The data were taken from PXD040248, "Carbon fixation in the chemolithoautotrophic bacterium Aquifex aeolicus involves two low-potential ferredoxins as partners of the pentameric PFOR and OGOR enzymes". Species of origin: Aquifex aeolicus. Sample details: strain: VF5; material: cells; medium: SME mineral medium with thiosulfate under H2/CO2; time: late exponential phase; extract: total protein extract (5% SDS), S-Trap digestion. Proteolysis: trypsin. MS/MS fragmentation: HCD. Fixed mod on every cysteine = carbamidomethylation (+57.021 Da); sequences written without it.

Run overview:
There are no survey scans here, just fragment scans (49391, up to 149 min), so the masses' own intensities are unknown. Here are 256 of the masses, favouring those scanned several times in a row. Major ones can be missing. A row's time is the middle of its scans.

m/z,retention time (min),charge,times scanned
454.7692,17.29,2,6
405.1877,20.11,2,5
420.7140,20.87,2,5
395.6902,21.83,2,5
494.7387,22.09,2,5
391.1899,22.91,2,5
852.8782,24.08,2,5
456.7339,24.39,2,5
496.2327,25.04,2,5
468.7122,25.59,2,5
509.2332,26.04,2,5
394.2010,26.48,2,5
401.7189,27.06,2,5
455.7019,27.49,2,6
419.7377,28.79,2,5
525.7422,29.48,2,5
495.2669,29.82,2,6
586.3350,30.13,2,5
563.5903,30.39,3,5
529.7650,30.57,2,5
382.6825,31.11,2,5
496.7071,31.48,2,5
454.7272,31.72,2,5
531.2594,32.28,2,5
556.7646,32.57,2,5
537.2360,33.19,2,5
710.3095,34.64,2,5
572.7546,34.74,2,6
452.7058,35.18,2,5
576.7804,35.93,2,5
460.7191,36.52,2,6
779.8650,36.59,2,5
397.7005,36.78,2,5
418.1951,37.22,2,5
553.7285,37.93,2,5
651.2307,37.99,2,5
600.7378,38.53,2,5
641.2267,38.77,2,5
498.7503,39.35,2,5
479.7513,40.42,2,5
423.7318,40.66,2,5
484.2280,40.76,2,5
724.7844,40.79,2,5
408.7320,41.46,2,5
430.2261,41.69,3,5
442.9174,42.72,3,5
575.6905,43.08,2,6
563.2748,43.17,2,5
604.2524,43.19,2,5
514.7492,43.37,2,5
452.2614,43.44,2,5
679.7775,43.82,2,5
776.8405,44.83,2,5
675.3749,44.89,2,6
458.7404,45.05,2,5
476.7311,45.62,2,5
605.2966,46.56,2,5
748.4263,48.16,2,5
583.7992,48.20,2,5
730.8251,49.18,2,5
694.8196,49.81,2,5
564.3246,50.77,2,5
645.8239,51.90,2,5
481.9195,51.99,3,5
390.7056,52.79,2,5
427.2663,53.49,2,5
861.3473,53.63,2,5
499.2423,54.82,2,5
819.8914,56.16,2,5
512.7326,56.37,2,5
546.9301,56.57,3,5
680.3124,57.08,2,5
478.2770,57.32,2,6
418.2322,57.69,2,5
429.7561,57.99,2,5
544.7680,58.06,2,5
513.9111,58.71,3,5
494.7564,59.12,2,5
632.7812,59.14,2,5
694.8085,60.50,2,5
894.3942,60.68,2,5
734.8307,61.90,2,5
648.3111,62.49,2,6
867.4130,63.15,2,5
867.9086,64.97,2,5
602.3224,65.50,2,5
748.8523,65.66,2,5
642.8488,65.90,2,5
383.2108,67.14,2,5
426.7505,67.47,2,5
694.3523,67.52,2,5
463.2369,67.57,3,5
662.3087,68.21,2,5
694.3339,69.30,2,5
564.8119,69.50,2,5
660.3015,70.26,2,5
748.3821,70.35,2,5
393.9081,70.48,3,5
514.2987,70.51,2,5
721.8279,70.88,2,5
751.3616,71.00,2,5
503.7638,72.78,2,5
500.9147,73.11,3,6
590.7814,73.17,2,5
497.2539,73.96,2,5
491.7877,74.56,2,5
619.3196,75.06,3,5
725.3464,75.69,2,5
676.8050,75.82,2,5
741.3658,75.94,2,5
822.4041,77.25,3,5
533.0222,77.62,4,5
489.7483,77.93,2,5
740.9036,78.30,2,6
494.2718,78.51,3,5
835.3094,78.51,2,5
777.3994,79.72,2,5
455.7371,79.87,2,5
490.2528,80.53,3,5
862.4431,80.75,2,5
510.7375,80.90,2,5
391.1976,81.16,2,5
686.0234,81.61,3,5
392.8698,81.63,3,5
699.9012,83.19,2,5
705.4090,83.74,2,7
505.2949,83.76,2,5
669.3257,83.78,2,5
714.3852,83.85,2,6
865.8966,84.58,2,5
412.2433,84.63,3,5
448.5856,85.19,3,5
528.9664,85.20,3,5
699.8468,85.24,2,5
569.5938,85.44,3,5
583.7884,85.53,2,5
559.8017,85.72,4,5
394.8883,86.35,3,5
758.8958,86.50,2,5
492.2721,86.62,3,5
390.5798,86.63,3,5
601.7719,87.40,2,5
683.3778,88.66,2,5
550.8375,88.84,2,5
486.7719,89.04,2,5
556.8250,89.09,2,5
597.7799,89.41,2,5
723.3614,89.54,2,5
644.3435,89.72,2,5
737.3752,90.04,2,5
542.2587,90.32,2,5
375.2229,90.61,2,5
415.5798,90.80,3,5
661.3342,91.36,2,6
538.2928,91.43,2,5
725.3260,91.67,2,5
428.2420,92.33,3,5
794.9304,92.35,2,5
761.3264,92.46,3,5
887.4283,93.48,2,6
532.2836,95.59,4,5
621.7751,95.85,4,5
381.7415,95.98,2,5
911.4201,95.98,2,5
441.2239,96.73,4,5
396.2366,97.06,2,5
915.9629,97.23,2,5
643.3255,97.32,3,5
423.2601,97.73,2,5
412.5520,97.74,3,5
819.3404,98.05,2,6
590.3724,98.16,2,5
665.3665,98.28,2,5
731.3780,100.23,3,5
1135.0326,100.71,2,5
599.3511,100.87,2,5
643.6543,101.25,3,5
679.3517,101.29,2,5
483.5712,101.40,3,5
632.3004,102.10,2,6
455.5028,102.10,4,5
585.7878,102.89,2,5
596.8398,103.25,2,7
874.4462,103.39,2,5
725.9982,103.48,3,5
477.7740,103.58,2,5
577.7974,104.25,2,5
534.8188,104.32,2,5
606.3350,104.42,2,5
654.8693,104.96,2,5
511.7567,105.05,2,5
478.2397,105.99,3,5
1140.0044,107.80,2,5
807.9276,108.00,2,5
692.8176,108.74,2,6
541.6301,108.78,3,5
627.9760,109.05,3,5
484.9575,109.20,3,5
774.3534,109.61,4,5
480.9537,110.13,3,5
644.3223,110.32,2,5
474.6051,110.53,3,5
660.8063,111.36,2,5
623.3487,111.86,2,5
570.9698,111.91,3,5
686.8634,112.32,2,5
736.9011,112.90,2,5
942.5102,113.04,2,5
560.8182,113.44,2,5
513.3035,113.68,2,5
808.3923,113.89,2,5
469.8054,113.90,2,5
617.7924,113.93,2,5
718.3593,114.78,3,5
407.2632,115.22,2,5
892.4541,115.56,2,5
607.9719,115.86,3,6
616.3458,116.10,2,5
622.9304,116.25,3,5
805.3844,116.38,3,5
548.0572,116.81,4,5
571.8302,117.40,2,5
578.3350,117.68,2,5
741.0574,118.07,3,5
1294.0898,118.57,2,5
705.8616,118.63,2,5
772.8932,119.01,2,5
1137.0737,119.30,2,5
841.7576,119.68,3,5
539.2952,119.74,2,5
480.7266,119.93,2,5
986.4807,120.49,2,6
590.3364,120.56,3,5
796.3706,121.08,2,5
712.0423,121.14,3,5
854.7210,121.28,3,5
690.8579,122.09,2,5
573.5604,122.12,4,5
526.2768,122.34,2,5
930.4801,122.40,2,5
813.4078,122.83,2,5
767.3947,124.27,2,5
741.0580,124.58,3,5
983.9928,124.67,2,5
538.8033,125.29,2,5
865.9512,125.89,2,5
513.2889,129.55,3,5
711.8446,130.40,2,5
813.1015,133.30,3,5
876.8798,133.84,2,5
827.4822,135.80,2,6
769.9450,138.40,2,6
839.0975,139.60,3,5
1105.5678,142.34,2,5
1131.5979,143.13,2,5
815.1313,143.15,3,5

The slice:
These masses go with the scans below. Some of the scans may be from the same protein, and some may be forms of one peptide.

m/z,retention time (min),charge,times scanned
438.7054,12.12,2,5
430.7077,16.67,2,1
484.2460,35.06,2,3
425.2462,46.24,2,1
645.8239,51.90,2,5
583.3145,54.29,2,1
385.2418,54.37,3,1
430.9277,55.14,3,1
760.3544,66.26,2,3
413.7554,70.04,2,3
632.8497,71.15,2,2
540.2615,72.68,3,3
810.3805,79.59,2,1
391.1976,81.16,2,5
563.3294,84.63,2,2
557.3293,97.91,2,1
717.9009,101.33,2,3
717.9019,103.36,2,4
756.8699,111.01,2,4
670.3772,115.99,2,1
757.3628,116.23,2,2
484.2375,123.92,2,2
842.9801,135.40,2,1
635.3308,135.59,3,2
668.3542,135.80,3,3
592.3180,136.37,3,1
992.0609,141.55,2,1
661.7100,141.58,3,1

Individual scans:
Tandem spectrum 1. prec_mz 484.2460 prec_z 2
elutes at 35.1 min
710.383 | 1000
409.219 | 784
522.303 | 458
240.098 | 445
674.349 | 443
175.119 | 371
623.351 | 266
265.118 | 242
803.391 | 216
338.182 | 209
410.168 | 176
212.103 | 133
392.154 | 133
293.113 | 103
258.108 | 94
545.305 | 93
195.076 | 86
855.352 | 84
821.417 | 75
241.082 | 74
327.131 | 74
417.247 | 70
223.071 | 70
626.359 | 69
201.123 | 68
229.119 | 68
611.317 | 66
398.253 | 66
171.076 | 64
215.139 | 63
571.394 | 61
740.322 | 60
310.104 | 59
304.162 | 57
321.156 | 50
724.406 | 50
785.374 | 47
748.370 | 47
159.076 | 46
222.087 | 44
Candidate peptides:
#1 EQSTIAYR | high
Protein: Large ribosomal subunit protein uL3 (rplC, O66431)
Annotated peaks: 175.119 -> y1, 215.139 -> internal TI, 240.098 -> b2-H2O, 241.082 -> b2-NH3, 258.108 -> b2, 321.156 -> y2-NH3, 327.131 -> b3-H2O, 338.182 -> y2, 409.219 -> y3, 522.303 -> y4, 623.351 -> y5, 710.383 -> y6, 821.417 -> y7-NH3

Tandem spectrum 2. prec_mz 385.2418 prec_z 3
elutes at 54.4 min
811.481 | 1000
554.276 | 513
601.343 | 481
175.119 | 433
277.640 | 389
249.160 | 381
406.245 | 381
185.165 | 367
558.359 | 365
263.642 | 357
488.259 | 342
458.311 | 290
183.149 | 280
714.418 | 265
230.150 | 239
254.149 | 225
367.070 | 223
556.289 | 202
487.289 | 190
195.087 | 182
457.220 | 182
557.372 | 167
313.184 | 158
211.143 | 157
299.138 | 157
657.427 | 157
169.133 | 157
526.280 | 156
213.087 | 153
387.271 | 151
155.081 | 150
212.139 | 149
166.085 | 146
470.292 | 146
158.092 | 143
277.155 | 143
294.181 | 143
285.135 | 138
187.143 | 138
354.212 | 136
Candidate peptides:
#1 LTKPLIGHFK | high
Protein: Large ribosomal subunit protein uL3 (rplC, O66431)
Annotated peaks: 187.143 -> a2, 277.155 -> y2-NH3, 294.181 -> y2, 406.245 -> y7²⁺, 470.292 -> y8²⁺, 488.259 -> y4, 601.343 -> y5, 811.481 -> y7

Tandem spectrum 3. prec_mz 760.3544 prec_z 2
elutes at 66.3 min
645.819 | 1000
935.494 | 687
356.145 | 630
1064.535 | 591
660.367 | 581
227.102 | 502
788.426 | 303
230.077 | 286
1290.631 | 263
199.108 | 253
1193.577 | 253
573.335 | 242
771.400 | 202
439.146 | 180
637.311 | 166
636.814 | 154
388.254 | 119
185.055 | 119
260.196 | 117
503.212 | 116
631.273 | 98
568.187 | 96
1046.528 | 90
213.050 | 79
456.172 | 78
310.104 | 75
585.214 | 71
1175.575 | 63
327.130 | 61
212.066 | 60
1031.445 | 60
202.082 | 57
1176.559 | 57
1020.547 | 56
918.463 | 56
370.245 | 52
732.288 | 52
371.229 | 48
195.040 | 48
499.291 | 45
Candidate peptides:
#1 DNPEEFQSGQQLK | high
Protein: Large ribosomal subunit protein uL3 (rplC, O66431)
Annotated peaks: 199.108 -> internal PE-CO, 202.082 -> a2, 212.066 -> b2-H2O, 213.050 -> b2-NH3, 227.102 -> internal PE, 230.077 -> b2, 260.196 -> y2, 310.104 -> b3-NH3, 327.130 -> b3, 356.145 -> internal PEE, 370.245 -> y3-H2O, 371.229 -> y3-NH3, 388.254 -> y3, 439.146 -> b4-NH3, 456.172 -> b4, 499.291 -> y4-NH3, 503.212 -> internal PEEF, 568.187 -> b5-NH3, 573.335 -> y5, 585.214 -> b5, 631.273 -> internal PEEFQ, 636.814 -> y11-H2O²⁺, 637.311 -> y11-NH3²⁺, 645.819 -> y11²⁺, 660.367 -> y6, 732.288 -> b6, 771.400 -> y7-NH3, 788.426 -> y7, 918.463 -> y8-NH3, 935.494 -> y8, 1046.528 -> y9-H2O, 1064.535 -> y9, 1175.575 -> y10-H2O, 1176.559 -> y10-NH3, 1193.577 -> y10, 1290.631 -> y11

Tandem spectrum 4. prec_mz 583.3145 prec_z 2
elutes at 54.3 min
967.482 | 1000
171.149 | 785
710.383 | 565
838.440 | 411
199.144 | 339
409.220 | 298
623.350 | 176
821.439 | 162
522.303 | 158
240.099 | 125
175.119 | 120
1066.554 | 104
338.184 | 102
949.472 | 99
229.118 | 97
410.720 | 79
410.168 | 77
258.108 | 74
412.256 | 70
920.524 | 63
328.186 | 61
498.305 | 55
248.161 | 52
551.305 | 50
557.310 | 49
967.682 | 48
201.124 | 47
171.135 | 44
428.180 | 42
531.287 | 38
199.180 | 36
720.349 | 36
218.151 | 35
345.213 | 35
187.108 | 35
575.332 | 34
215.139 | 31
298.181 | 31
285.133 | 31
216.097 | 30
Compared with scan 1, this peptide measures about 198.14 Da heavier. The peaks in common include scan 1's y1, y2, y3, y4, y5 and y6.
Candidate peptides:
#1 VVEQSTIAYR | high
Protein: Large ribosomal subunit protein uL3 (rplC, O66431)
Annotated peaks: 171.149 -> a2, 175.119 -> y1, 199.144 -> b2, 201.124 -> internal VE-CO, 215.139 -> internal TI, 216.097 -> internal QS, 229.118 -> internal VE, 240.099 -> internal EQ-H2O, 258.108 -> internal EQ, 328.186 -> b3, 338.184 -> y2, 409.220 -> y3, 410.720 -> y7-H2O²⁺, 522.303 -> y4, 623.350 -> y5, 710.383 -> y6, 838.440 -> y7, 949.472 -> y8-H2O, 967.482 -> y8, 1066.554 -> y9

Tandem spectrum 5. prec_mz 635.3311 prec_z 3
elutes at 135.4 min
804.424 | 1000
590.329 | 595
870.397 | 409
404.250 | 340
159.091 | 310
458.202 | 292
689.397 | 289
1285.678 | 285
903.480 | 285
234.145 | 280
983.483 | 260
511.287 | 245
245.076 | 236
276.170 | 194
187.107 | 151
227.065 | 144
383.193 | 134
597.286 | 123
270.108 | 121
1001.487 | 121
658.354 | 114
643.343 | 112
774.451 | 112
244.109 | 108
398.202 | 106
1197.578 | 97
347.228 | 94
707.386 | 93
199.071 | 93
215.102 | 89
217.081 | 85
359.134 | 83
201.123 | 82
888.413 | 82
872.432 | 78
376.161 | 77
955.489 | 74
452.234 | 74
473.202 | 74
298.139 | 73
Candidate peptides:
#1 EDVFKPGDLVDVWGISK | high
Protein: Large ribosomal subunit protein uL3 (rplC, O66431)
Annotated peaks: 159.091 -> Imm-W, 187.107 -> internal DV-CO, 201.123 -> internal IS, 215.102 -> internal DV, 217.081 -> a2, 227.065 -> b2-H2O, 234.145 -> y2, 244.109 -> internal WG, 245.076 -> b2, 270.108 -> internal PGD, 276.170 -> internal FK, 347.228 -> y3, 383.193 -> internal PGDL, 398.202 -> internal KPGD, 404.250 -> y4, 458.202 -> internal DVWG, 473.202 -> b4-H2O, 590.329 -> y5, 597.286 -> internal PGDLVD, 643.343 -> y12²⁺, 689.397 -> y6, 707.386 -> y13²⁺, 804.424 -> y7, 870.397 -> b8-H2O, 888.413 -> b8, 983.483 -> b9-H2O, 1001.487 -> b9, 1197.578 -> b11-H2O, 1285.678 -> y12

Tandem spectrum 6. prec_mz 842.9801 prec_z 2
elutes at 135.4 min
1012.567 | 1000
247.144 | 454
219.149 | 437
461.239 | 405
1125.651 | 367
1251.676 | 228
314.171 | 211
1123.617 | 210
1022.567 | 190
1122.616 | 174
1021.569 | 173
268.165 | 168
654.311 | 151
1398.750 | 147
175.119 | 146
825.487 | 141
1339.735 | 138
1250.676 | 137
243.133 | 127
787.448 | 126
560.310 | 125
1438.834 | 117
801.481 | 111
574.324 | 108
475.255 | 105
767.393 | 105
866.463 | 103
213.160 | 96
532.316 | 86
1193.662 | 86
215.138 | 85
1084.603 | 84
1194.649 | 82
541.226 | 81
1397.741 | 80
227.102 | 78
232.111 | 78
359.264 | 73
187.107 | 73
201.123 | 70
Candidate peptides:
#1 FVVDVLPEENAILVK | fairly high
Protein: Large ribosomal subunit protein uL3 (rplC, O66431)
Annotated peaks: 213.160 -> internal VL, 219.149 -> a2, 227.102 -> internal PE, 247.144 -> b2, 314.171 -> internal VVD, 359.264 -> y3, 461.239 -> b4, 532.316 -> a5, 541.226 -> internal PEENA, 560.310 -> b5, 654.311 -> internal PEENAI, 1012.567 -> y9, 1125.651 -> y10, 1339.735 -> y12, 1438.834 -> y13

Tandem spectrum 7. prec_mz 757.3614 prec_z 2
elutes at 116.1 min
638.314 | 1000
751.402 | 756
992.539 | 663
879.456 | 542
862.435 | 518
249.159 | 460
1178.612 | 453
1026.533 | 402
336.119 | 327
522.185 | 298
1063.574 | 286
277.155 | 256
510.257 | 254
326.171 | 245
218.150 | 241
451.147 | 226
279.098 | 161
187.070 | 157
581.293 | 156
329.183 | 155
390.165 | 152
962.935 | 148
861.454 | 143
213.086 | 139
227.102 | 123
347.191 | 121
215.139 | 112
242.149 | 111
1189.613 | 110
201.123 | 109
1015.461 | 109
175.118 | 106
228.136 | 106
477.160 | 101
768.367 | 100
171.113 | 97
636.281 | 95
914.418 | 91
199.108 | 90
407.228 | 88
Candidate peptides:
#1 DGYN(+0.98)ALQIGAYEAK | high
Protein: Large ribosomal subunit protein uL3 (rplC, O66431)
Annotated peaks: 171.113 -> internal IG, 187.070 -> internal N(+0.98)A, 201.123 -> y2-NH3, 218.150 -> y2, 242.149 -> internal LQ, 279.098 -> internal YN(+0.98), 329.183 -> y3-H2O, 336.119 -> b3, 347.191 -> y3, 451.147 -> b4, 510.257 -> y4, 522.185 -> b5, 581.293 -> y5, 638.314 -> y6, 751.402 -> y7, 861.454 -> y8-H2O, 862.435 -> y8-NH3, 879.456 -> y8, 992.539 -> y9, 1063.574 -> y10, 1178.612 -> y11

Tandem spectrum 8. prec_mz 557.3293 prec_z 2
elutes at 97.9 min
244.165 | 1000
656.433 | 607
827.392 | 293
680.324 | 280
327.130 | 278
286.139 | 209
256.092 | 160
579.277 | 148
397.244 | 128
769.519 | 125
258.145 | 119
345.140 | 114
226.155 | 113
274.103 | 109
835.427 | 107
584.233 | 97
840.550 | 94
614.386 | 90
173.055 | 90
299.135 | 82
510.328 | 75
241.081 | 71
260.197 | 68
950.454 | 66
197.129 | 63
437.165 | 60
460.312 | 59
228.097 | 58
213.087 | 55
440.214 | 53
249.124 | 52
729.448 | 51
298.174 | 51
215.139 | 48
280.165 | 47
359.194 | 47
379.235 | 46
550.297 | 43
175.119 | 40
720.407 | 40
Candidate peptides:
#1 DGTAIPVTVIK | high
Protein: Large ribosomal subunit protein uL3 (rplC, O66431)
Annotated peaks: 173.055 -> b2, 256.092 -> b3-H2O, 260.197 -> y2, 274.103 -> b3, 280.165 -> internal PVT-H2O, 298.174 -> internal PVT, 327.130 -> b4-H2O, 345.140 -> b4, 397.244 -> internal PVTV, 440.214 -> b5-H2O, 460.312 -> y4, 510.328 -> internal PVTVI, 656.433 -> y6, 769.519 -> y7, 840.550 -> y8
Further peaks fit a co-eluting peptide: DGLFTGYDPK, 2+, precursor 556.77. Ions: 244.165 -> y2, 286.139 -> b3, 359.194 -> y3, 579.277 -> y5, 680.324 -> y6, 827.392 -> y7

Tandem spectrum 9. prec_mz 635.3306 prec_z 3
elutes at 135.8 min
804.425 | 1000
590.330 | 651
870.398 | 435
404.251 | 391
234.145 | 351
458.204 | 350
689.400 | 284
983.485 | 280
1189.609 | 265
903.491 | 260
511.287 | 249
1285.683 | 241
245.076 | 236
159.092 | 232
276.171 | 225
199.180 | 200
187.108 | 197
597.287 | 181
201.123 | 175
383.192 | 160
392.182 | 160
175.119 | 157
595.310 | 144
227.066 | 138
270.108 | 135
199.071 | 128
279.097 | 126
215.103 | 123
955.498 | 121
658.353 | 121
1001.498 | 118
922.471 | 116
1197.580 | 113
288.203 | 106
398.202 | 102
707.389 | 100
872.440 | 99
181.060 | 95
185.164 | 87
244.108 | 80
The same precursor as scan 5 and at about the same time. The peaks in common include that scan's b9, y2, y4, y5, y6, y7, y12 and y13²⁺.
Candidate peptides:
#1 EDVFKPGDLVDVWGISK | high
Protein: Large ribosomal subunit protein uL3 (rplC, O66431)
Annotated peaks: 159.092 -> Imm-W, 187.108 -> internal DV-CO, 201.123 -> internal IS, 215.103 -> internal DV, 227.066 -> b2-H2O, 234.145 -> y2, 244.108 -> internal WG, 245.076 -> b2, 270.108 -> internal PGD, 276.171 -> internal FK, 383.192 -> internal PGDL, 398.202 -> internal KPGD, 404.251 -> y4, 458.204 -> internal DVWG, 590.330 -> y5, 597.287 -> internal PGDLVD, 689.400 -> y6, 707.389 -> y13²⁺, 804.425 -> y7, 870.398 -> b8-H2O, 903.491 -> y8, 983.485 -> b9-H2O, 1001.498 -> b9, 1197.580 -> b11-H2O, 1285.683 -> y12

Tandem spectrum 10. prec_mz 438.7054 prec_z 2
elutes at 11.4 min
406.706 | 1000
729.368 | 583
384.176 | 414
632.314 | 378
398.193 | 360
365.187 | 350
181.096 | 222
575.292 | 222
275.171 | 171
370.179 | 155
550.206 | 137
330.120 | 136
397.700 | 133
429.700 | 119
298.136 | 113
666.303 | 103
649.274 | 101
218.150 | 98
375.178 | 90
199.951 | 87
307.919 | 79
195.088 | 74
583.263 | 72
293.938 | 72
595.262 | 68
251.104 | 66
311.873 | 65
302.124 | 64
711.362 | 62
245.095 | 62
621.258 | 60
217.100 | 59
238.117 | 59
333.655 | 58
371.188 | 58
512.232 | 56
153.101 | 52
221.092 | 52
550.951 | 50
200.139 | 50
Candidate peptides:
#1 M(+15.99)PGHYGAK | high
Protein: Large ribosomal subunit protein uL3 (rplC, O66431)
Annotated peaks: 181.096 -> b2-CH4SO, 200.139 -> y2-H2O, 217.100 -> a2, 218.150 -> y2, 238.117 -> b3-CH4SO, 245.095 -> b2, 275.171 -> y3, 365.187 -> y7²⁺, 375.178 -> b4-CH4SO, 406.706 -> parent-CH4SO²⁺, 429.700 -> parent-H2O²⁺, 575.292 -> y5, 583.263 -> internal PGHYGA, 595.262 -> b6-CH4SO, 632.314 -> y6, 666.303 -> b7-CH4SO, 729.368 -> y7

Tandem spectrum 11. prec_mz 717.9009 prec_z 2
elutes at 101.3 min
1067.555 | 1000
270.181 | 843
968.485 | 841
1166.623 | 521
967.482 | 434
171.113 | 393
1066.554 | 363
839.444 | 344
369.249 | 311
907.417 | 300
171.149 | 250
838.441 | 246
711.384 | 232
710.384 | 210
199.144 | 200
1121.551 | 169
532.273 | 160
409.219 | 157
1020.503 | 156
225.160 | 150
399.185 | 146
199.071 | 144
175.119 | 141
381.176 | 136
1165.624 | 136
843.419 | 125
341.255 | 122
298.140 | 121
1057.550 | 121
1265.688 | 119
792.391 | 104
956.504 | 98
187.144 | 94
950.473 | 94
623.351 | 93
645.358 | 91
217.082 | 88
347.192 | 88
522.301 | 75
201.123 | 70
Relative to scan 4, this peptide measures about 269.17 Da heavier. Recurring here: scan 4's y1, y3, y4, y5, y6, y7, y8 and y9.
Candidate peptides:
#1 GIVVVEQSTIAYR | high
Protein: Large ribosomal subunit protein uL3 (rplC, O66431)
Annotated peaks: 171.113 -> b2, 175.119 -> y1, 270.181 -> b3, 341.255 -> a4, 369.249 -> b4, 409.219 -> y3, 522.301 -> y4, 623.351 -> y5, 710.384 -> y6, 838.441 -> y7, 967.482 -> y8, 1066.554 -> y9, 1165.624 -> y10

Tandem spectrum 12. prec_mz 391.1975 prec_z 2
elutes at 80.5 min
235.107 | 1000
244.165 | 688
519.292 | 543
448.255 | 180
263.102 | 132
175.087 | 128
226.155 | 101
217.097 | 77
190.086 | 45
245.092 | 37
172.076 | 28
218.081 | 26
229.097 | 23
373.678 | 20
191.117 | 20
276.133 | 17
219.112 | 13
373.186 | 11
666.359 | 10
Candidate peptides:
#1 DFAGFPK | high
Protein: Large ribosomal subunit protein uL3 (rplC, O66431)
Annotated peaks: 191.117 -> internal FA-CO, 219.112 -> internal FA, 226.155 -> y2-H2O, 235.107 -> a2, 244.165 -> y2, 245.092 -> b2-H2O, 263.102 -> b2, 276.133 -> internal FAG, 373.186 -> internal AGFP, 448.255 -> y4, 519.292 -> y5, 666.359 -> y6

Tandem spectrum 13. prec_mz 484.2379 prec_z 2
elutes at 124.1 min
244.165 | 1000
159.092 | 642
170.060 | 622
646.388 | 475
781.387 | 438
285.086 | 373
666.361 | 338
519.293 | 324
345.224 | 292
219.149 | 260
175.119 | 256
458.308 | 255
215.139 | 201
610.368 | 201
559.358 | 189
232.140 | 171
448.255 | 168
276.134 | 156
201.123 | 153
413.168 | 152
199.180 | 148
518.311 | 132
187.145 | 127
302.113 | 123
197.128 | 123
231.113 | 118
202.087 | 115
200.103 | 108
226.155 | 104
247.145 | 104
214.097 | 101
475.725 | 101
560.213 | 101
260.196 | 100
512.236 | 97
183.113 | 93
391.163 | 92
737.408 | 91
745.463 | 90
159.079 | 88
Compared with scan 12, this peptide measures about 186.08 Da heavier. Recurring here: scan 12's y2, y4, y5 and y6.
Candidate peptides:
#1 WDFAGFPK | high
Protein: Large ribosomal subunit protein uL3 (rplC, O66431)
Annotated peaks: 159.092 -> Imm-W, 226.155 -> y2-H2O, 244.165 -> y2, 276.134 -> internal FAG, 302.113 -> b2, 391.163 -> internal DFAG, 448.255 -> y4, 475.725 -> parent-NH3²⁺, 519.293 -> y5, 666.361 -> y6, 781.387 -> y7
Further peaks fit a co-eluting peptide: FVQAGAEVSTLLGR, 3+, precursor 483.27. Ions: 175.119 -> y1, 232.140 -> y2, 247.145 -> b2, 345.224 -> y3, 458.308 -> y4, 559.358 -> y5, 646.388 -> y6

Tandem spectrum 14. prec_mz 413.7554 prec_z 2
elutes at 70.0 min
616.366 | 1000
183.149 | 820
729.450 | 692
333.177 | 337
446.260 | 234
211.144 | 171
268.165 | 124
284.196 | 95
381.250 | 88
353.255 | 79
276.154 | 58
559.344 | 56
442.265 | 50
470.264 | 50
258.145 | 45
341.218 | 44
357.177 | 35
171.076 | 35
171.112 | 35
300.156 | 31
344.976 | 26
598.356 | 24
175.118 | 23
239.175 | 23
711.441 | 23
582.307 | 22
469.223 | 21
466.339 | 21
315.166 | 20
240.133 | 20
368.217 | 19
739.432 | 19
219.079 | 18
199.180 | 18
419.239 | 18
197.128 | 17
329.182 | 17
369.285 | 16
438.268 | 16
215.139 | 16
Candidate peptides:
#1 PLGLIGEK | high
Protein: Large ribosomal subunit protein uL3 (rplC, O66431)
Annotated peaks: 171.112 -> internal LG, 183.149 -> a2, 211.144 -> b2, 258.145 -> y2-H2O, 268.165 -> b3, 276.154 -> y2, 284.196 -> internal LGL, 300.156 -> internal IGE, 315.166 -> y3-H2O, 333.177 -> y3, 341.218 -> internal GLIG, 353.255 -> a4, 381.250 -> b4, 446.260 -> y4, 559.344 -> y5, 598.356 -> y6-H2O, 616.366 -> y6, 711.441 -> y7-H2O, 729.450 -> y7

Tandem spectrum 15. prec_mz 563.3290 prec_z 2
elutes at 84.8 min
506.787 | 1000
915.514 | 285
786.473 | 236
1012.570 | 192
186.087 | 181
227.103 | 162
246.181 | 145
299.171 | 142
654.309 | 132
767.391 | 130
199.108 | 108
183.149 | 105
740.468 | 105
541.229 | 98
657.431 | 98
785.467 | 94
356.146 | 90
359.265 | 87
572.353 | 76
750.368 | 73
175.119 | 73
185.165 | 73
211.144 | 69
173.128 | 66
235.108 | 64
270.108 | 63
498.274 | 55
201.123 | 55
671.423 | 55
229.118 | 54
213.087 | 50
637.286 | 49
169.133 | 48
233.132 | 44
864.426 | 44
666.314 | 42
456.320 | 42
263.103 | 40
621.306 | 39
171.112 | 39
Candidate peptides:
#1 LPEENAILVK | high
Protein: Large ribosomal subunit protein uL3 (rplC, O66431)
Annotated peaks: 183.149 -> a2, 186.087 -> internal NA, 199.108 -> internal PE-CO, 211.144 -> b2, 227.103 -> internal PE, 246.181 -> y2, 299.171 -> internal NAI, 356.146 -> internal PEE, 359.265 -> y3, 498.274 -> y9-NH3²⁺, 506.787 -> y9²⁺, 541.229 -> internal PEENA, 637.286 -> b6-NH3, 654.309 -> b6, 657.431 -> y6, 750.368 -> b7-NH3, 767.391 -> b7, 786.473 -> y7, 915.514 -> y8, 1012.570 -> y9

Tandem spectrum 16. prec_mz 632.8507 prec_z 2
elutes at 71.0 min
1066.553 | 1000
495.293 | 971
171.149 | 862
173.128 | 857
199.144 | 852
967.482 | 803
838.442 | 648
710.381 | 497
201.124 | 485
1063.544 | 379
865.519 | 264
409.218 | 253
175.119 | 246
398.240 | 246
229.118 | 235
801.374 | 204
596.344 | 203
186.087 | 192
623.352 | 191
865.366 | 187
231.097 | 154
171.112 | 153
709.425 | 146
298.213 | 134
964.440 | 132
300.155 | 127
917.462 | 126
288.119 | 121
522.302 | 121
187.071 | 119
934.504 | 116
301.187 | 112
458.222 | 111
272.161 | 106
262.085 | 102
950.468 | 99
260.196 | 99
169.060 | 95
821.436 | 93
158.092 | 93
Against scan 4, this peptide measures about 99.07 Da heavier. Shared peaks include that scan's y1, y3, y4, y5, y6, y7, y8 and y9.
Candidate peptides:
#1 VVVEQSTIAYR | high
Protein: Large ribosomal subunit protein uL3 (rplC, O66431)
Annotated peaks: 158.092 -> y1-NH3, 171.149 -> a2, 175.119 -> y1, 199.144 -> b2, 201.124 -> internal VE-CO, 229.118 -> internal VE, 298.213 -> b3, 409.218 -> y3, 522.302 -> y4, 623.352 -> y5, 710.381 -> y6, 838.442 -> y7, 950.468 -> y8-NH3, 967.482 -> y8, 1066.553 -> y9

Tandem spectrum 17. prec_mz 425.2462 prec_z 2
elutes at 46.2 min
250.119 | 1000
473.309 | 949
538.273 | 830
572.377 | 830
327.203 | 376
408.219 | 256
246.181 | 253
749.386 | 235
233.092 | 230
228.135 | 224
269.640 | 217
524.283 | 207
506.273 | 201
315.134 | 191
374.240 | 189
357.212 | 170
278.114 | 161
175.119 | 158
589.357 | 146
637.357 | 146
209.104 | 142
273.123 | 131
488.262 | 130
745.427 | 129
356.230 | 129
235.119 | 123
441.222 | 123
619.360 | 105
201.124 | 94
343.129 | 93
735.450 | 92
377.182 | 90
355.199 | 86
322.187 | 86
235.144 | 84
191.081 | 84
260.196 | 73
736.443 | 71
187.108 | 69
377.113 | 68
Candidate peptides:
#1 NYVVQVK | high
Protein: Large ribosomal subunit protein uL3 (rplC, O66431)
Annotated peaks: 228.135 -> internal VQ, 246.181 -> y2, 250.119 -> a2, 278.114 -> b2, 327.203 -> internal VVQ, 356.230 -> y3-H2O, 357.212 -> y3-NH3, 374.240 -> y3, 377.182 -> b3, 473.309 -> y4, 572.377 -> y5

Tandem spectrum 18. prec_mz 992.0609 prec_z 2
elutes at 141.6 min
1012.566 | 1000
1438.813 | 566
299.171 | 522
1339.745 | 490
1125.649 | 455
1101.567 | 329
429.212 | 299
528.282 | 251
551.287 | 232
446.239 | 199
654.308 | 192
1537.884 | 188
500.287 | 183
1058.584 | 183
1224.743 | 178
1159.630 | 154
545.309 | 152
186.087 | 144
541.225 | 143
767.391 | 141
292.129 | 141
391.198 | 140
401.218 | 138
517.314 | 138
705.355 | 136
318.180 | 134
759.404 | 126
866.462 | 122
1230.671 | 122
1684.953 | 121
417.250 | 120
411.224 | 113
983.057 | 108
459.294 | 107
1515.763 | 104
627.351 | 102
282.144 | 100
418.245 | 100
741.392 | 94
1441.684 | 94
Compared with scan 6, this peptide measures about 298.16 Da heavier. The peaks in common include scan 6's y9, y10, y12 and y13. Moved by the same mass: scan 6's b2 to 545.309 (b5 here), b4 to 759.404 (b7 here).
Candidate peptides:
#1 QGLFVVDVLPEENAILVK | fairly high
Protein: Large ribosomal subunit protein uL3 (rplC, O66431)
Annotated peaks: 186.087 -> b2, 282.144 -> b3-NH3, 299.171 -> b3, 318.180 -> internal GLF, 417.250 -> internal GLFV, 418.245 -> a4, 429.212 -> b4-NH3, 446.239 -> b4, 459.294 -> internal LFVV, 517.314 -> a5, 528.282 -> b5-NH3, 541.225 -> internal PEENA, 545.309 -> b5, 627.351 -> b6-NH3, 654.308 -> internal PEENAI, 741.392 -> b7-H2O, 759.404 -> b7, 983.057 -> parent-H2O²⁺, 1012.566 -> y9, 1125.649 -> y10, 1339.745 -> y12, 1438.813 -> y13, 1537.884 -> y14, 1684.953 -> y15

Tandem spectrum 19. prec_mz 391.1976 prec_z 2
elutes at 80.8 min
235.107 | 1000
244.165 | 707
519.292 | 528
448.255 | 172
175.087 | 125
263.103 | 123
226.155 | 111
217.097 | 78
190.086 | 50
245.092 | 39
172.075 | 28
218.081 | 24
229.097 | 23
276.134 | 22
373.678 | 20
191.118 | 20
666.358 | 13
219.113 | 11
Same precursor as scan 12 and at about the same time. Shared peaks include that scan's b2, y2, y4, y5 and y6.
Candidate peptides:
#1 DFAGFPK | high
Protein: Large ribosomal subunit protein uL3 (rplC, O66431)
Annotated peaks: 191.118 -> internal FA-CO, 219.113 -> internal FA, 226.155 -> y2-H2O, 235.107 -> a2, 244.165 -> y2, 245.092 -> b2-H2O, 263.103 -> b2, 276.134 -> internal FAG, 448.255 -> y4, 519.292 -> y5, 666.358 -> y6

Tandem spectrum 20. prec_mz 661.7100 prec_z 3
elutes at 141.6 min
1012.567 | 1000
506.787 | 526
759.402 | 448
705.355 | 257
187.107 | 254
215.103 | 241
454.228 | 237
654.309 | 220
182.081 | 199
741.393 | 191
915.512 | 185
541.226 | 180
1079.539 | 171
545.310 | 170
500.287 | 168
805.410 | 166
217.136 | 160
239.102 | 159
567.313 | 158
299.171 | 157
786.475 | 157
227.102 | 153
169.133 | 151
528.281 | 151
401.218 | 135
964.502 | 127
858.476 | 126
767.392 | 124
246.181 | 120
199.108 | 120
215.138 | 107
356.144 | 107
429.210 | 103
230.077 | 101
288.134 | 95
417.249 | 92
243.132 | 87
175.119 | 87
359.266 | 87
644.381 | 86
Same neutral mass as scan 18, in a different charge state and at about the same time. The peaks in common include that scan's b3, b5, b7 and y9.
Candidate peptides:
#1 QGLFVVDVLPEENAILVK | high
Protein: Large ribosomal subunit protein uL3 (rplC, O66431)
Annotated peaks: 187.107 -> internal VD-CO, 199.108 -> internal PE-CO, 215.103 -> internal VD, 227.102 -> internal PE, 246.181 -> y2, 299.171 -> b3, 356.144 -> internal PEE, 359.266 -> y3, 417.249 -> internal GLFV, 429.210 -> b4-NH3, 506.787 -> y9²⁺, 528.281 -> b5-NH3, 541.226 -> internal PEENA, 545.310 -> b5, 644.381 -> b6, 654.309 -> internal PEENAI, 741.393 -> b7-H2O, 759.402 -> b7, 786.475 -> y7, 858.476 -> b8, 915.512 -> y8, 1012.567 -> y9

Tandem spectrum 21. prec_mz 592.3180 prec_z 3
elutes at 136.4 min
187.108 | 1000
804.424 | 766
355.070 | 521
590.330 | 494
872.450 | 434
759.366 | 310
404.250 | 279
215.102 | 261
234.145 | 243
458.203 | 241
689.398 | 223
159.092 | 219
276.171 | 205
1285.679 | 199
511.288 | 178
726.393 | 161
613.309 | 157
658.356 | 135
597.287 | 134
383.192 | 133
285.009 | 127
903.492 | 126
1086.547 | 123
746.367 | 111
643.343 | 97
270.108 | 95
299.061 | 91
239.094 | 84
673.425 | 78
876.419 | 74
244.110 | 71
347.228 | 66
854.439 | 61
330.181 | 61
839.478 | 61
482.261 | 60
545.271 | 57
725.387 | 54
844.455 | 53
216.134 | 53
Relative to scan 9, the neutral mass is about 129.04 Da lighter. Shared peaks include scan 9's y2, y4, y5, y6, y7, y8 and y12. Moved by the same mass: that scan's b9 to 872.450 (b8 here).
Candidate peptides:
#1 DVFKPGDLVDVWGISK | high
Protein: Large ribosomal subunit protein uL3 (rplC, O66431)
Annotated peaks: 159.092 -> Imm-W, 187.108 -> a2, 215.102 -> b2, 216.134 -> y2-H2O, 234.145 -> y2, 244.110 -> internal WG, 270.108 -> internal PGD, 276.171 -> internal FK, 347.228 -> y3, 383.192 -> internal PGDL, 404.250 -> y4, 458.203 -> internal DVWG, 482.261 -> internal PGDLV, 590.330 -> y5, 597.287 -> internal PGDLVD, 643.343 -> y12²⁺, 689.398 -> y6, 759.366 -> b7, 804.424 -> y7, 844.455 -> a8, 854.439 -> b8-H2O, 872.450 -> b8, 903.492 -> y8, 1086.547 -> b10, 1285.679 -> y12

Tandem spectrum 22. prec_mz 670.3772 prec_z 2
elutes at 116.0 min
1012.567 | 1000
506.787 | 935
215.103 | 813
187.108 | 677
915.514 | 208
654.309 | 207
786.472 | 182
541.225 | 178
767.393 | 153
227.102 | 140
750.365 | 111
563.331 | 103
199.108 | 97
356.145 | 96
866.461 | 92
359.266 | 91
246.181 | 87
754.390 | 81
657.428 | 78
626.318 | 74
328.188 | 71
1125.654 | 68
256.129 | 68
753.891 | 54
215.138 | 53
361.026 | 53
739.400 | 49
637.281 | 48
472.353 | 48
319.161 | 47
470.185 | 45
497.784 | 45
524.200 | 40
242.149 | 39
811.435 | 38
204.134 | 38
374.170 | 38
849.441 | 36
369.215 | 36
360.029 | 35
Relative to scan 15, this peptide measures about 214.10 Da heavier. The peaks in common include that scan's y2, y3, y6, y7, y8, y9 and y9²⁺.
Candidate peptides:
#1 DVLPEENAILVK | high
Protein: Large ribosomal subunit protein uL3 (rplC, O66431)
Annotated peaks: 187.108 -> a2, 199.108 -> internal PE-CO, 215.103 -> b2, 227.102 -> internal PE, 246.181 -> y2, 328.188 -> b3, 356.145 -> internal PEE, 359.266 -> y3, 470.185 -> internal PEEN, 472.353 -> y4, 497.784 -> y9-H2O²⁺, 506.787 -> y9²⁺, 541.225 -> internal PEENA, 563.331 -> y10²⁺, 654.309 -> internal PEENAI, 657.428 -> y6, 786.472 -> y7, 915.514 -> y8, 1012.567 -> y9, 1125.654 -> y10

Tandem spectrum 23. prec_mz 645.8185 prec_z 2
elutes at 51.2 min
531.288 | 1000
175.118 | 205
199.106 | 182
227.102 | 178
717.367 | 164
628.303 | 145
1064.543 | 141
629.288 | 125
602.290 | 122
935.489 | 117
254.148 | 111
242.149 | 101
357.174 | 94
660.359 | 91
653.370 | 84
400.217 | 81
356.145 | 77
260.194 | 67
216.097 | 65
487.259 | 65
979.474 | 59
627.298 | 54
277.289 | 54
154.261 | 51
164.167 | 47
Relative to scan 3, this peptide measures about 229.07 Da lighter. Recurring here: that scan's y2, y6, y8 and y9. Shifted by that mass: that scan's b4 to 227.102 (b2 here), b5 to 356.145 (b3 here).
Candidate peptides:
#1 PEEFQSGQQLK | medium
Protein: Large ribosomal subunit protein uL3 (rplC, O66431), if the peptide is right
Annotated peaks: 199.106 -> a2, 227.102 -> b2, 260.194 -> y2, 356.145 -> b3, 660.359 -> y6, 935.489 -> y8, 1064.543 -> y9

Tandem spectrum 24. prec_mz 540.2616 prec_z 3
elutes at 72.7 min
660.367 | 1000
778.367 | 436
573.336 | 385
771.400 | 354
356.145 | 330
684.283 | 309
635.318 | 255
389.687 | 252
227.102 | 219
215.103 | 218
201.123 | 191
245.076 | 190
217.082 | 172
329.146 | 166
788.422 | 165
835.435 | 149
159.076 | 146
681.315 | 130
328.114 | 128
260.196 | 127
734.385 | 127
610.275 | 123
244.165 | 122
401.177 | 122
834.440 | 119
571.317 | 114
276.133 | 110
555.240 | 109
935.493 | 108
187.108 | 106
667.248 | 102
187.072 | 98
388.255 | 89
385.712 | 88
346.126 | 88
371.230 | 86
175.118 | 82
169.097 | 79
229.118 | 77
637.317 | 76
Relative to scan 3, this peptide measures about 99.07 Da heavier. The peaks in common include scan 3's y2, y3, y5, y6, y7 and y8. Moved by the same mass: that scan's b2 to 329.146 (b3 here), b4 to 555.240 (b5 here), b5 to 684.283 (b6 here).
Candidate peptides:
#1 VDNPEEFQSGQQLK | high
Protein: Large ribosomal subunit protein uL3 (rplC, O66431)
Annotated peaks: 187.108 -> a2, 215.103 -> b2, 227.102 -> internal PE, 260.196 -> y2, 276.133 -> internal FQ, 329.146 -> b3, 356.145 -> internal PEE, 371.230 -> y3-NH3, 385.712 -> y7-H2O²⁺, 388.255 -> y3, 401.177 -> internal QSGQ, 555.240 -> b5, 573.336 -> y5, 660.367 -> y6, 684.283 -> b6, 771.400 -> y7-NH3, 788.422 -> y7, 935.493 -> y8

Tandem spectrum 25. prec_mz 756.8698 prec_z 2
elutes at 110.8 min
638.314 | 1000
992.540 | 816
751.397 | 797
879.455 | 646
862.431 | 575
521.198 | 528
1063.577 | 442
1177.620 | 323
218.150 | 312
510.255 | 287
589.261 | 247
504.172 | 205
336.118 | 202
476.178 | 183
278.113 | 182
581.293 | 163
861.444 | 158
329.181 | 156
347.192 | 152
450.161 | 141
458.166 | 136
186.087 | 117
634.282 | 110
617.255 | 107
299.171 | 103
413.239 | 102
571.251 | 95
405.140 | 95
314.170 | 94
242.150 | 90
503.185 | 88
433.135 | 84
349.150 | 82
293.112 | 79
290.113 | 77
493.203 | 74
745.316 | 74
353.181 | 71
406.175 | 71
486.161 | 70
Compared with scan 7, the neutral mass is about 0.98 Da lighter. Shared peaks include scan 7's y3, y4, y5, y6, y7, y8, y9 and y10. Shifted by that mass: scan 7's b4 to 450.161, b5 to 521.198, y11 to 1177.620.
Candidate peptides:
#1 DGYNALQIGAYEAK | high
Protein: Large ribosomal subunit protein uL3 (rplC, O66431)
Annotated peaks: 186.087 -> internal NA, 218.150 -> y2, 242.150 -> internal LQ, 278.113 -> internal YN, 293.112 -> internal YE, 299.171 -> internal NAL, 329.181 -> y3-H2O, 336.118 -> b3, 347.192 -> y3, 349.150 -> internal YNA, 406.175 -> internal GYNA, 433.135 -> b4-NH3, 450.161 -> b4, 493.203 -> a5, 503.185 -> b5-H2O, 504.172 -> b5-NH3, 510.255 -> y4, 521.198 -> b5, 581.293 -> y5, 617.255 -> b6-NH3, 634.282 -> b6, 638.314 -> y6, 745.316 -> b7-NH3, 751.397 -> y7, 861.444 -> y8-H2O, 862.431 -> y8-NH3, 879.455 -> y8, 992.540 -> y9, 1063.577 -> y10, 1177.620 -> y11

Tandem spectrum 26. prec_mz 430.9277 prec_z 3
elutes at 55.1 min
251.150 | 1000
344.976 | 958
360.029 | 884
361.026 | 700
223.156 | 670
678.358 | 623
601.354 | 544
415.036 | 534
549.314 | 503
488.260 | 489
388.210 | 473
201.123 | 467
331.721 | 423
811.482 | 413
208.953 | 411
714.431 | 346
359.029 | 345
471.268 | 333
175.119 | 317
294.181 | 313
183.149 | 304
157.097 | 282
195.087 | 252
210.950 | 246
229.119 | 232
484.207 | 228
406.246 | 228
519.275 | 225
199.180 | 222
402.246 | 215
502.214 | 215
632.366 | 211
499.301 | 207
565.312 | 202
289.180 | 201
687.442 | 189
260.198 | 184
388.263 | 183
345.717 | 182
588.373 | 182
Against scan 2, this peptide measures about 137.06 Da heavier. The peaks in common include scan 2's y2, y4, y5, y7 and y7²⁺.
Candidate peptides:
#1 HLTKPLIGHFK | high
Protein: Large ribosomal subunit protein uL3 (rplC, O66431)
Annotated peaks: 223.156 -> a2, 251.150 -> b2, 289.180 -> b5²⁺, 294.181 -> y2, 345.717 -> b6²⁺, 406.246 -> y7²⁺, 488.260 -> y4, 499.301 -> b9²⁺, 601.354 -> y5, 714.431 -> y6, 811.482 -> y7

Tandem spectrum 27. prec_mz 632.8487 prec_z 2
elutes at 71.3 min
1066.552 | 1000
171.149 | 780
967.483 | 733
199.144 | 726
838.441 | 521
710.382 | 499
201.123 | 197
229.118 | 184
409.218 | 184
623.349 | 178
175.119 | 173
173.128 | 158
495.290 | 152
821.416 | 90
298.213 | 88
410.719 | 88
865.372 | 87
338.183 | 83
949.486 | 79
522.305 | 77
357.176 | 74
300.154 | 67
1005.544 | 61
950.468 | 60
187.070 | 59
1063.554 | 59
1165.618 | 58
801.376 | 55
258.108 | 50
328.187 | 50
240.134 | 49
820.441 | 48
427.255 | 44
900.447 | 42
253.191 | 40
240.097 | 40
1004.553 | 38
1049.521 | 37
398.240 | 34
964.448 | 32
Same precursor as scan 16 and at about the same time. Shared peaks include scan 16's y1, y3, y4, y5, y6, y7, y8 and y9.
Candidate peptides:
#1 VVVEQSTIAYR | high
Protein: Large ribosomal subunit protein uL3 (rplC, O66431)
Annotated peaks: 171.149 -> a2, 175.119 -> y1, 199.144 -> b2, 201.123 -> internal VE-CO, 229.118 -> internal VE, 240.097 -> internal EQ-H2O, 258.108 -> internal EQ, 298.213 -> b3, 328.187 -> internal VVE, 338.183 -> y2, 357.176 -> internal VEQ, 409.218 -> y3, 410.719 -> y7-H2O²⁺, 427.255 -> b4, 522.305 -> y4, 623.349 -> y5, 710.382 -> y6, 821.416 -> y7-NH3, 838.441 -> y7, 967.483 -> y8, 1049.521 -> y9-NH3, 1066.552 -> y9, 1165.618 -> y10

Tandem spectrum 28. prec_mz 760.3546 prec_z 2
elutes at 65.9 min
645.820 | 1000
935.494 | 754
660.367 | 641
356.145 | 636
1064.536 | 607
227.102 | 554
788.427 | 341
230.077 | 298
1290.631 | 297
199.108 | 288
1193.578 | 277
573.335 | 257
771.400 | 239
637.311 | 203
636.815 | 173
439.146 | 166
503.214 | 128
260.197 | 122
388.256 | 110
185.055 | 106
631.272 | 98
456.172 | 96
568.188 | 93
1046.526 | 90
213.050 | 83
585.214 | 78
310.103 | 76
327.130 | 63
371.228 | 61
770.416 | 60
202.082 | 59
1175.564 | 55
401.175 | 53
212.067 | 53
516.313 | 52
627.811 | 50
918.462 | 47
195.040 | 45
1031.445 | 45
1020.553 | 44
Same precursor as scan 3 and at about the same time. The peaks in common include scan 3's y5, y6, y7, y8, y9, y10, y11 and y11²⁺.
Candidate peptides:
#1 DNPEEFQSGQQLK | high
Protein: Large ribosomal subunit protein uL3 (rplC, O66431)
Annotated peaks: 199.108 -> internal PE-CO, 202.082 -> a2, 212.067 -> b2-H2O, 213.050 -> b2-NH3, 227.102 -> internal PE, 230.077 -> b2, 260.197 -> y2, 310.103 -> b3-NH3, 327.130 -> b3, 356.145 -> internal PEE, 371.228 -> y3-NH3, 388.256 -> y3, 401.175 -> internal QSGQ, 439.146 -> b4-NH3, 456.172 -> b4, 503.214 -> internal PEEF, 516.313 -> y4, 568.188 -> b5-NH3, 573.335 -> y5, 585.214 -> b5, 631.272 -> internal PEEFQ, 636.815 -> y11-H2O²⁺, 637.311 -> y11-NH3²⁺, 645.820 -> y11²⁺, 660.367 -> y6, 770.416 -> y7-H2O, 771.400 -> y7-NH3, 788.427 -> y7, 918.462 -> y8-NH3, 935.494 -> y8, 1046.526 -> y9-H2O, 1064.536 -> y9, 1175.564 -> y10-H2O, 1193.578 -> y10, 1290.631 -> y11

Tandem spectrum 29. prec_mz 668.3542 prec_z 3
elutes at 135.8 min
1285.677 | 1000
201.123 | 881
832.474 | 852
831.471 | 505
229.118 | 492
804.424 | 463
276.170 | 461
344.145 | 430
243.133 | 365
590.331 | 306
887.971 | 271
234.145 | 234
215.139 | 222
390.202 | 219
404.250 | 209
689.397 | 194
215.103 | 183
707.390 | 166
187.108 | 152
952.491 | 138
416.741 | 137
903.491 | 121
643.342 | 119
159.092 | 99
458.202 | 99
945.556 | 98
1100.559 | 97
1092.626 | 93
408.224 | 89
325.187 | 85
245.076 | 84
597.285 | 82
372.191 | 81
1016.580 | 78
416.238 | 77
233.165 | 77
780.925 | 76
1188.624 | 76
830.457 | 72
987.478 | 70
Compared with scan 5, this peptide measures about 99.07 Da heavier. Shared peaks include that scan's y2, y4, y5, y6, y7, y12, y12²⁺ and y13²⁺. Moved by the same mass: scan 5's b2 to 344.145 (b3 here), b8 to 987.478 (b9 here), b9 to 1100.559 (b10 here).
Candidate peptides:
#1 VEDVFKPGDLVDVWGISK | high
Protein: Large ribosomal subunit protein uL3 (rplC, O66431)
Annotated peaks: 159.092 -> Imm-W, 187.108 -> internal DV-CO, 201.123 -> a2, 215.103 -> internal DV, 229.118 -> b2, 234.145 -> y2, 245.076 -> internal ED, 276.170 -> internal FK, 344.145 -> b3, 404.250 -> y4, 458.202 -> internal DVWG, 590.331 -> y5, 597.285 -> internal PGDLVD, 643.342 -> y12²⁺, 689.397 -> y6, 707.390 -> y13²⁺, 780.925 -> y14²⁺, 804.424 -> y7, 830.457 -> y15²⁺, 887.971 -> y16²⁺, 903.491 -> y8, 952.491 -> y17²⁺, 987.478 -> b9, 1016.580 -> y9, 1100.559 -> b10, 1188.624 -> y11, 1285.677 -> y12

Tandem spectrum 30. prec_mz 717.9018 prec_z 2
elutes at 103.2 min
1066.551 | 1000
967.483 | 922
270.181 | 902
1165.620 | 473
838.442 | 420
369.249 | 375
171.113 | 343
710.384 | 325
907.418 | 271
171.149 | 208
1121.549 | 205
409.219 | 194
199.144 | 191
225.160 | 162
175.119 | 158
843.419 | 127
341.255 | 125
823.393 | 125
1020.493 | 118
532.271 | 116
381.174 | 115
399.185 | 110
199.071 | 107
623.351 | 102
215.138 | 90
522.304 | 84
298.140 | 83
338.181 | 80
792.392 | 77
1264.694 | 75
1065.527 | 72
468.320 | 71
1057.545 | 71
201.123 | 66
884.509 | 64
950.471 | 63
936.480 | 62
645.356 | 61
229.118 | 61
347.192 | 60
The same precursor as scan 11, but 2 min later. Recurring here: that scan's y3, y4, y5, y6, y7, y8, y9 and y10.
Candidate peptides:
#1 GIVVVEQSTIAYR | high
Protein: Large ribosomal subunit protein uL3 (rplC, O66431)
Annotated peaks: 171.113 -> b2, 171.149 -> internal VV-CO, 175.119 -> y1, 199.144 -> internal VV, 201.123 -> internal VE-CO, 215.138 -> internal TI, 229.118 -> internal VE, 270.181 -> b3, 338.181 -> y2, 341.255 -> a4, 369.249 -> b4, 409.219 -> y3, 468.320 -> b5, 522.304 -> y4, 623.351 -> y5, 710.384 -> y6, 838.442 -> y7, 967.483 -> y8, 1066.551 -> y9, 1165.620 -> y10, 1264.694 -> y11

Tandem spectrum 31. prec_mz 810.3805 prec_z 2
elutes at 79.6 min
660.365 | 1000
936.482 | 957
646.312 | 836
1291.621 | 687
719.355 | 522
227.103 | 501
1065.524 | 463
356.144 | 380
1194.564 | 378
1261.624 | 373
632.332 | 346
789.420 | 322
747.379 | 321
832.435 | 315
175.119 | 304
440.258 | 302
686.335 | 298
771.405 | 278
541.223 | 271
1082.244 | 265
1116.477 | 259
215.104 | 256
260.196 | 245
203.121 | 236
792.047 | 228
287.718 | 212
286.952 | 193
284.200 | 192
Relative to scan 24, the neutral mass is about 0.98 Da heavier. Shared peaks include scan 24's b2, y2 and y6. Shifted by that mass: scan 24's y7 to 789.420, y8 to 936.482.
Candidate peptides:
#1 VDNPEEFQ(+0.98)SGQQLK | high
Protein: Large ribosomal subunit protein uL3 (rplC, O66431)
Annotated peaks: 215.104 -> b2, 227.103 -> internal PE, 260.196 -> y2, 356.144 -> internal PEE, 646.312 -> y11²⁺, 660.365 -> y6, 771.405 -> y7-H2O, 789.420 -> y7, 936.482 -> y8, 1065.524 -> y9, 1194.564 -> y10, 1291.621 -> y11

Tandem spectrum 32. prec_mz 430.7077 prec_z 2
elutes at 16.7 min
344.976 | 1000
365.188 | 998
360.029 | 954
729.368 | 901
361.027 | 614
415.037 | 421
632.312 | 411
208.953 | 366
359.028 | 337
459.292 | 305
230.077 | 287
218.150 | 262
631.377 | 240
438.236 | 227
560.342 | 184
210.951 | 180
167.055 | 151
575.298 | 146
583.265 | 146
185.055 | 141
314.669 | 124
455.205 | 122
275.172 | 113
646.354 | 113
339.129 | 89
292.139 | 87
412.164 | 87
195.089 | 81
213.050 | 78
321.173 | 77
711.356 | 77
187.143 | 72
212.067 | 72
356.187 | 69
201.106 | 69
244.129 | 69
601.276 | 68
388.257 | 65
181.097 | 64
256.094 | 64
Compared with scan 10, this peptide measures about 16.00 Da lighter. The peaks in common include scan 10's y2, y3, y5, y6, y7 and y7²⁺.
Candidate peptides:
#1 MPGHYGAK | high
Protein: Large ribosomal subunit protein uL3 (rplC, O66431)
Annotated peaks: 201.106 -> a2, 218.150 -> y2, 275.172 -> y3, 292.139 -> internal PGH, 365.188 -> y7²⁺, 438.236 -> y4, 455.205 -> internal PGHY, 575.298 -> y5, 583.265 -> internal PGHYGA, 632.312 -> y6, 729.368 -> y7

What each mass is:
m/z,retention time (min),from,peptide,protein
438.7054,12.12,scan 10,M(+15.99)PGHYGAK,rplC
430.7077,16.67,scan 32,MPGHYGAK,rplC
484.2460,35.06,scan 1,EQSTIAYR,rplC
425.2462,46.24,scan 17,NYVVQVK,rplC
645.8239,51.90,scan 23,PEEFQSGQQLK (uncertain),"rplC, if the peptide is right"
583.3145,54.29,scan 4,VVEQSTIAYR,rplC
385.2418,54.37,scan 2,LTKPLIGHFK,rplC
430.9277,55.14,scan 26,HLTKPLIGHFK,rplC
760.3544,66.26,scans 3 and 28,DNPEEFQSGQQLK,rplC
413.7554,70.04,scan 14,PLGLIGEK,rplC
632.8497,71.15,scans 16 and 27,VVVEQSTIAYR,rplC
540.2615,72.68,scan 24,VDNPEEFQSGQQLK,rplC
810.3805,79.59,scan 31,VDNPEEFQ(+0.98)SGQQLK,rplC
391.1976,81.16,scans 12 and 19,DFAGFPK,rplC
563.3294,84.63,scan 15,LPEENAILVK,rplC
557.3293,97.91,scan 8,DGTAIPVTVIK,rplC
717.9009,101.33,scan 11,GIVVVEQSTIAYR,rplC
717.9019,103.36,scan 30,GIVVVEQSTIAYR,rplC
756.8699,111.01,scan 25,DGYNALQIGAYEAK,rplC
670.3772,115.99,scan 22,DVLPEENAILVK,rplC
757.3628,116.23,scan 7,DGYN(+0.98)ALQIGAYEAK,rplC
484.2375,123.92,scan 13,WDFAGFPK,rplC
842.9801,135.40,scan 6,FVVDVLPEENAILVK,rplC
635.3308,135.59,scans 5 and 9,EDVFKPGDLVDVWGISK,rplC
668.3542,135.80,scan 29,VEDVFKPGDLVDVWGISK,rplC
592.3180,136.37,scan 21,DVFKPGDLVDVWGISK,rplC
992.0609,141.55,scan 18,QGLFVVDVLPEENAILVK,rplC
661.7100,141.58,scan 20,QGLFVVDVLPEENAILVK,rplC

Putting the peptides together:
- Scans 1, 2, 3, 4, 5, 6, 7, 8, 9, 10, 11, 12, 13, 14, 15, 16, 17, 18, 19, 20, 21, 22, 24, 25, 26, 27, 28, 29, 30, 31 and 32: 22 peptides of Large ribosomal subunit protein uL3 (rplC, O66431). These scans cover residues 2-9, 19-29, 33-39, 45-58, 61-71, 86-117, 128-135, 163-170, 175-192 and 201-213 of its 241 residues. Scan 23 may belong here too.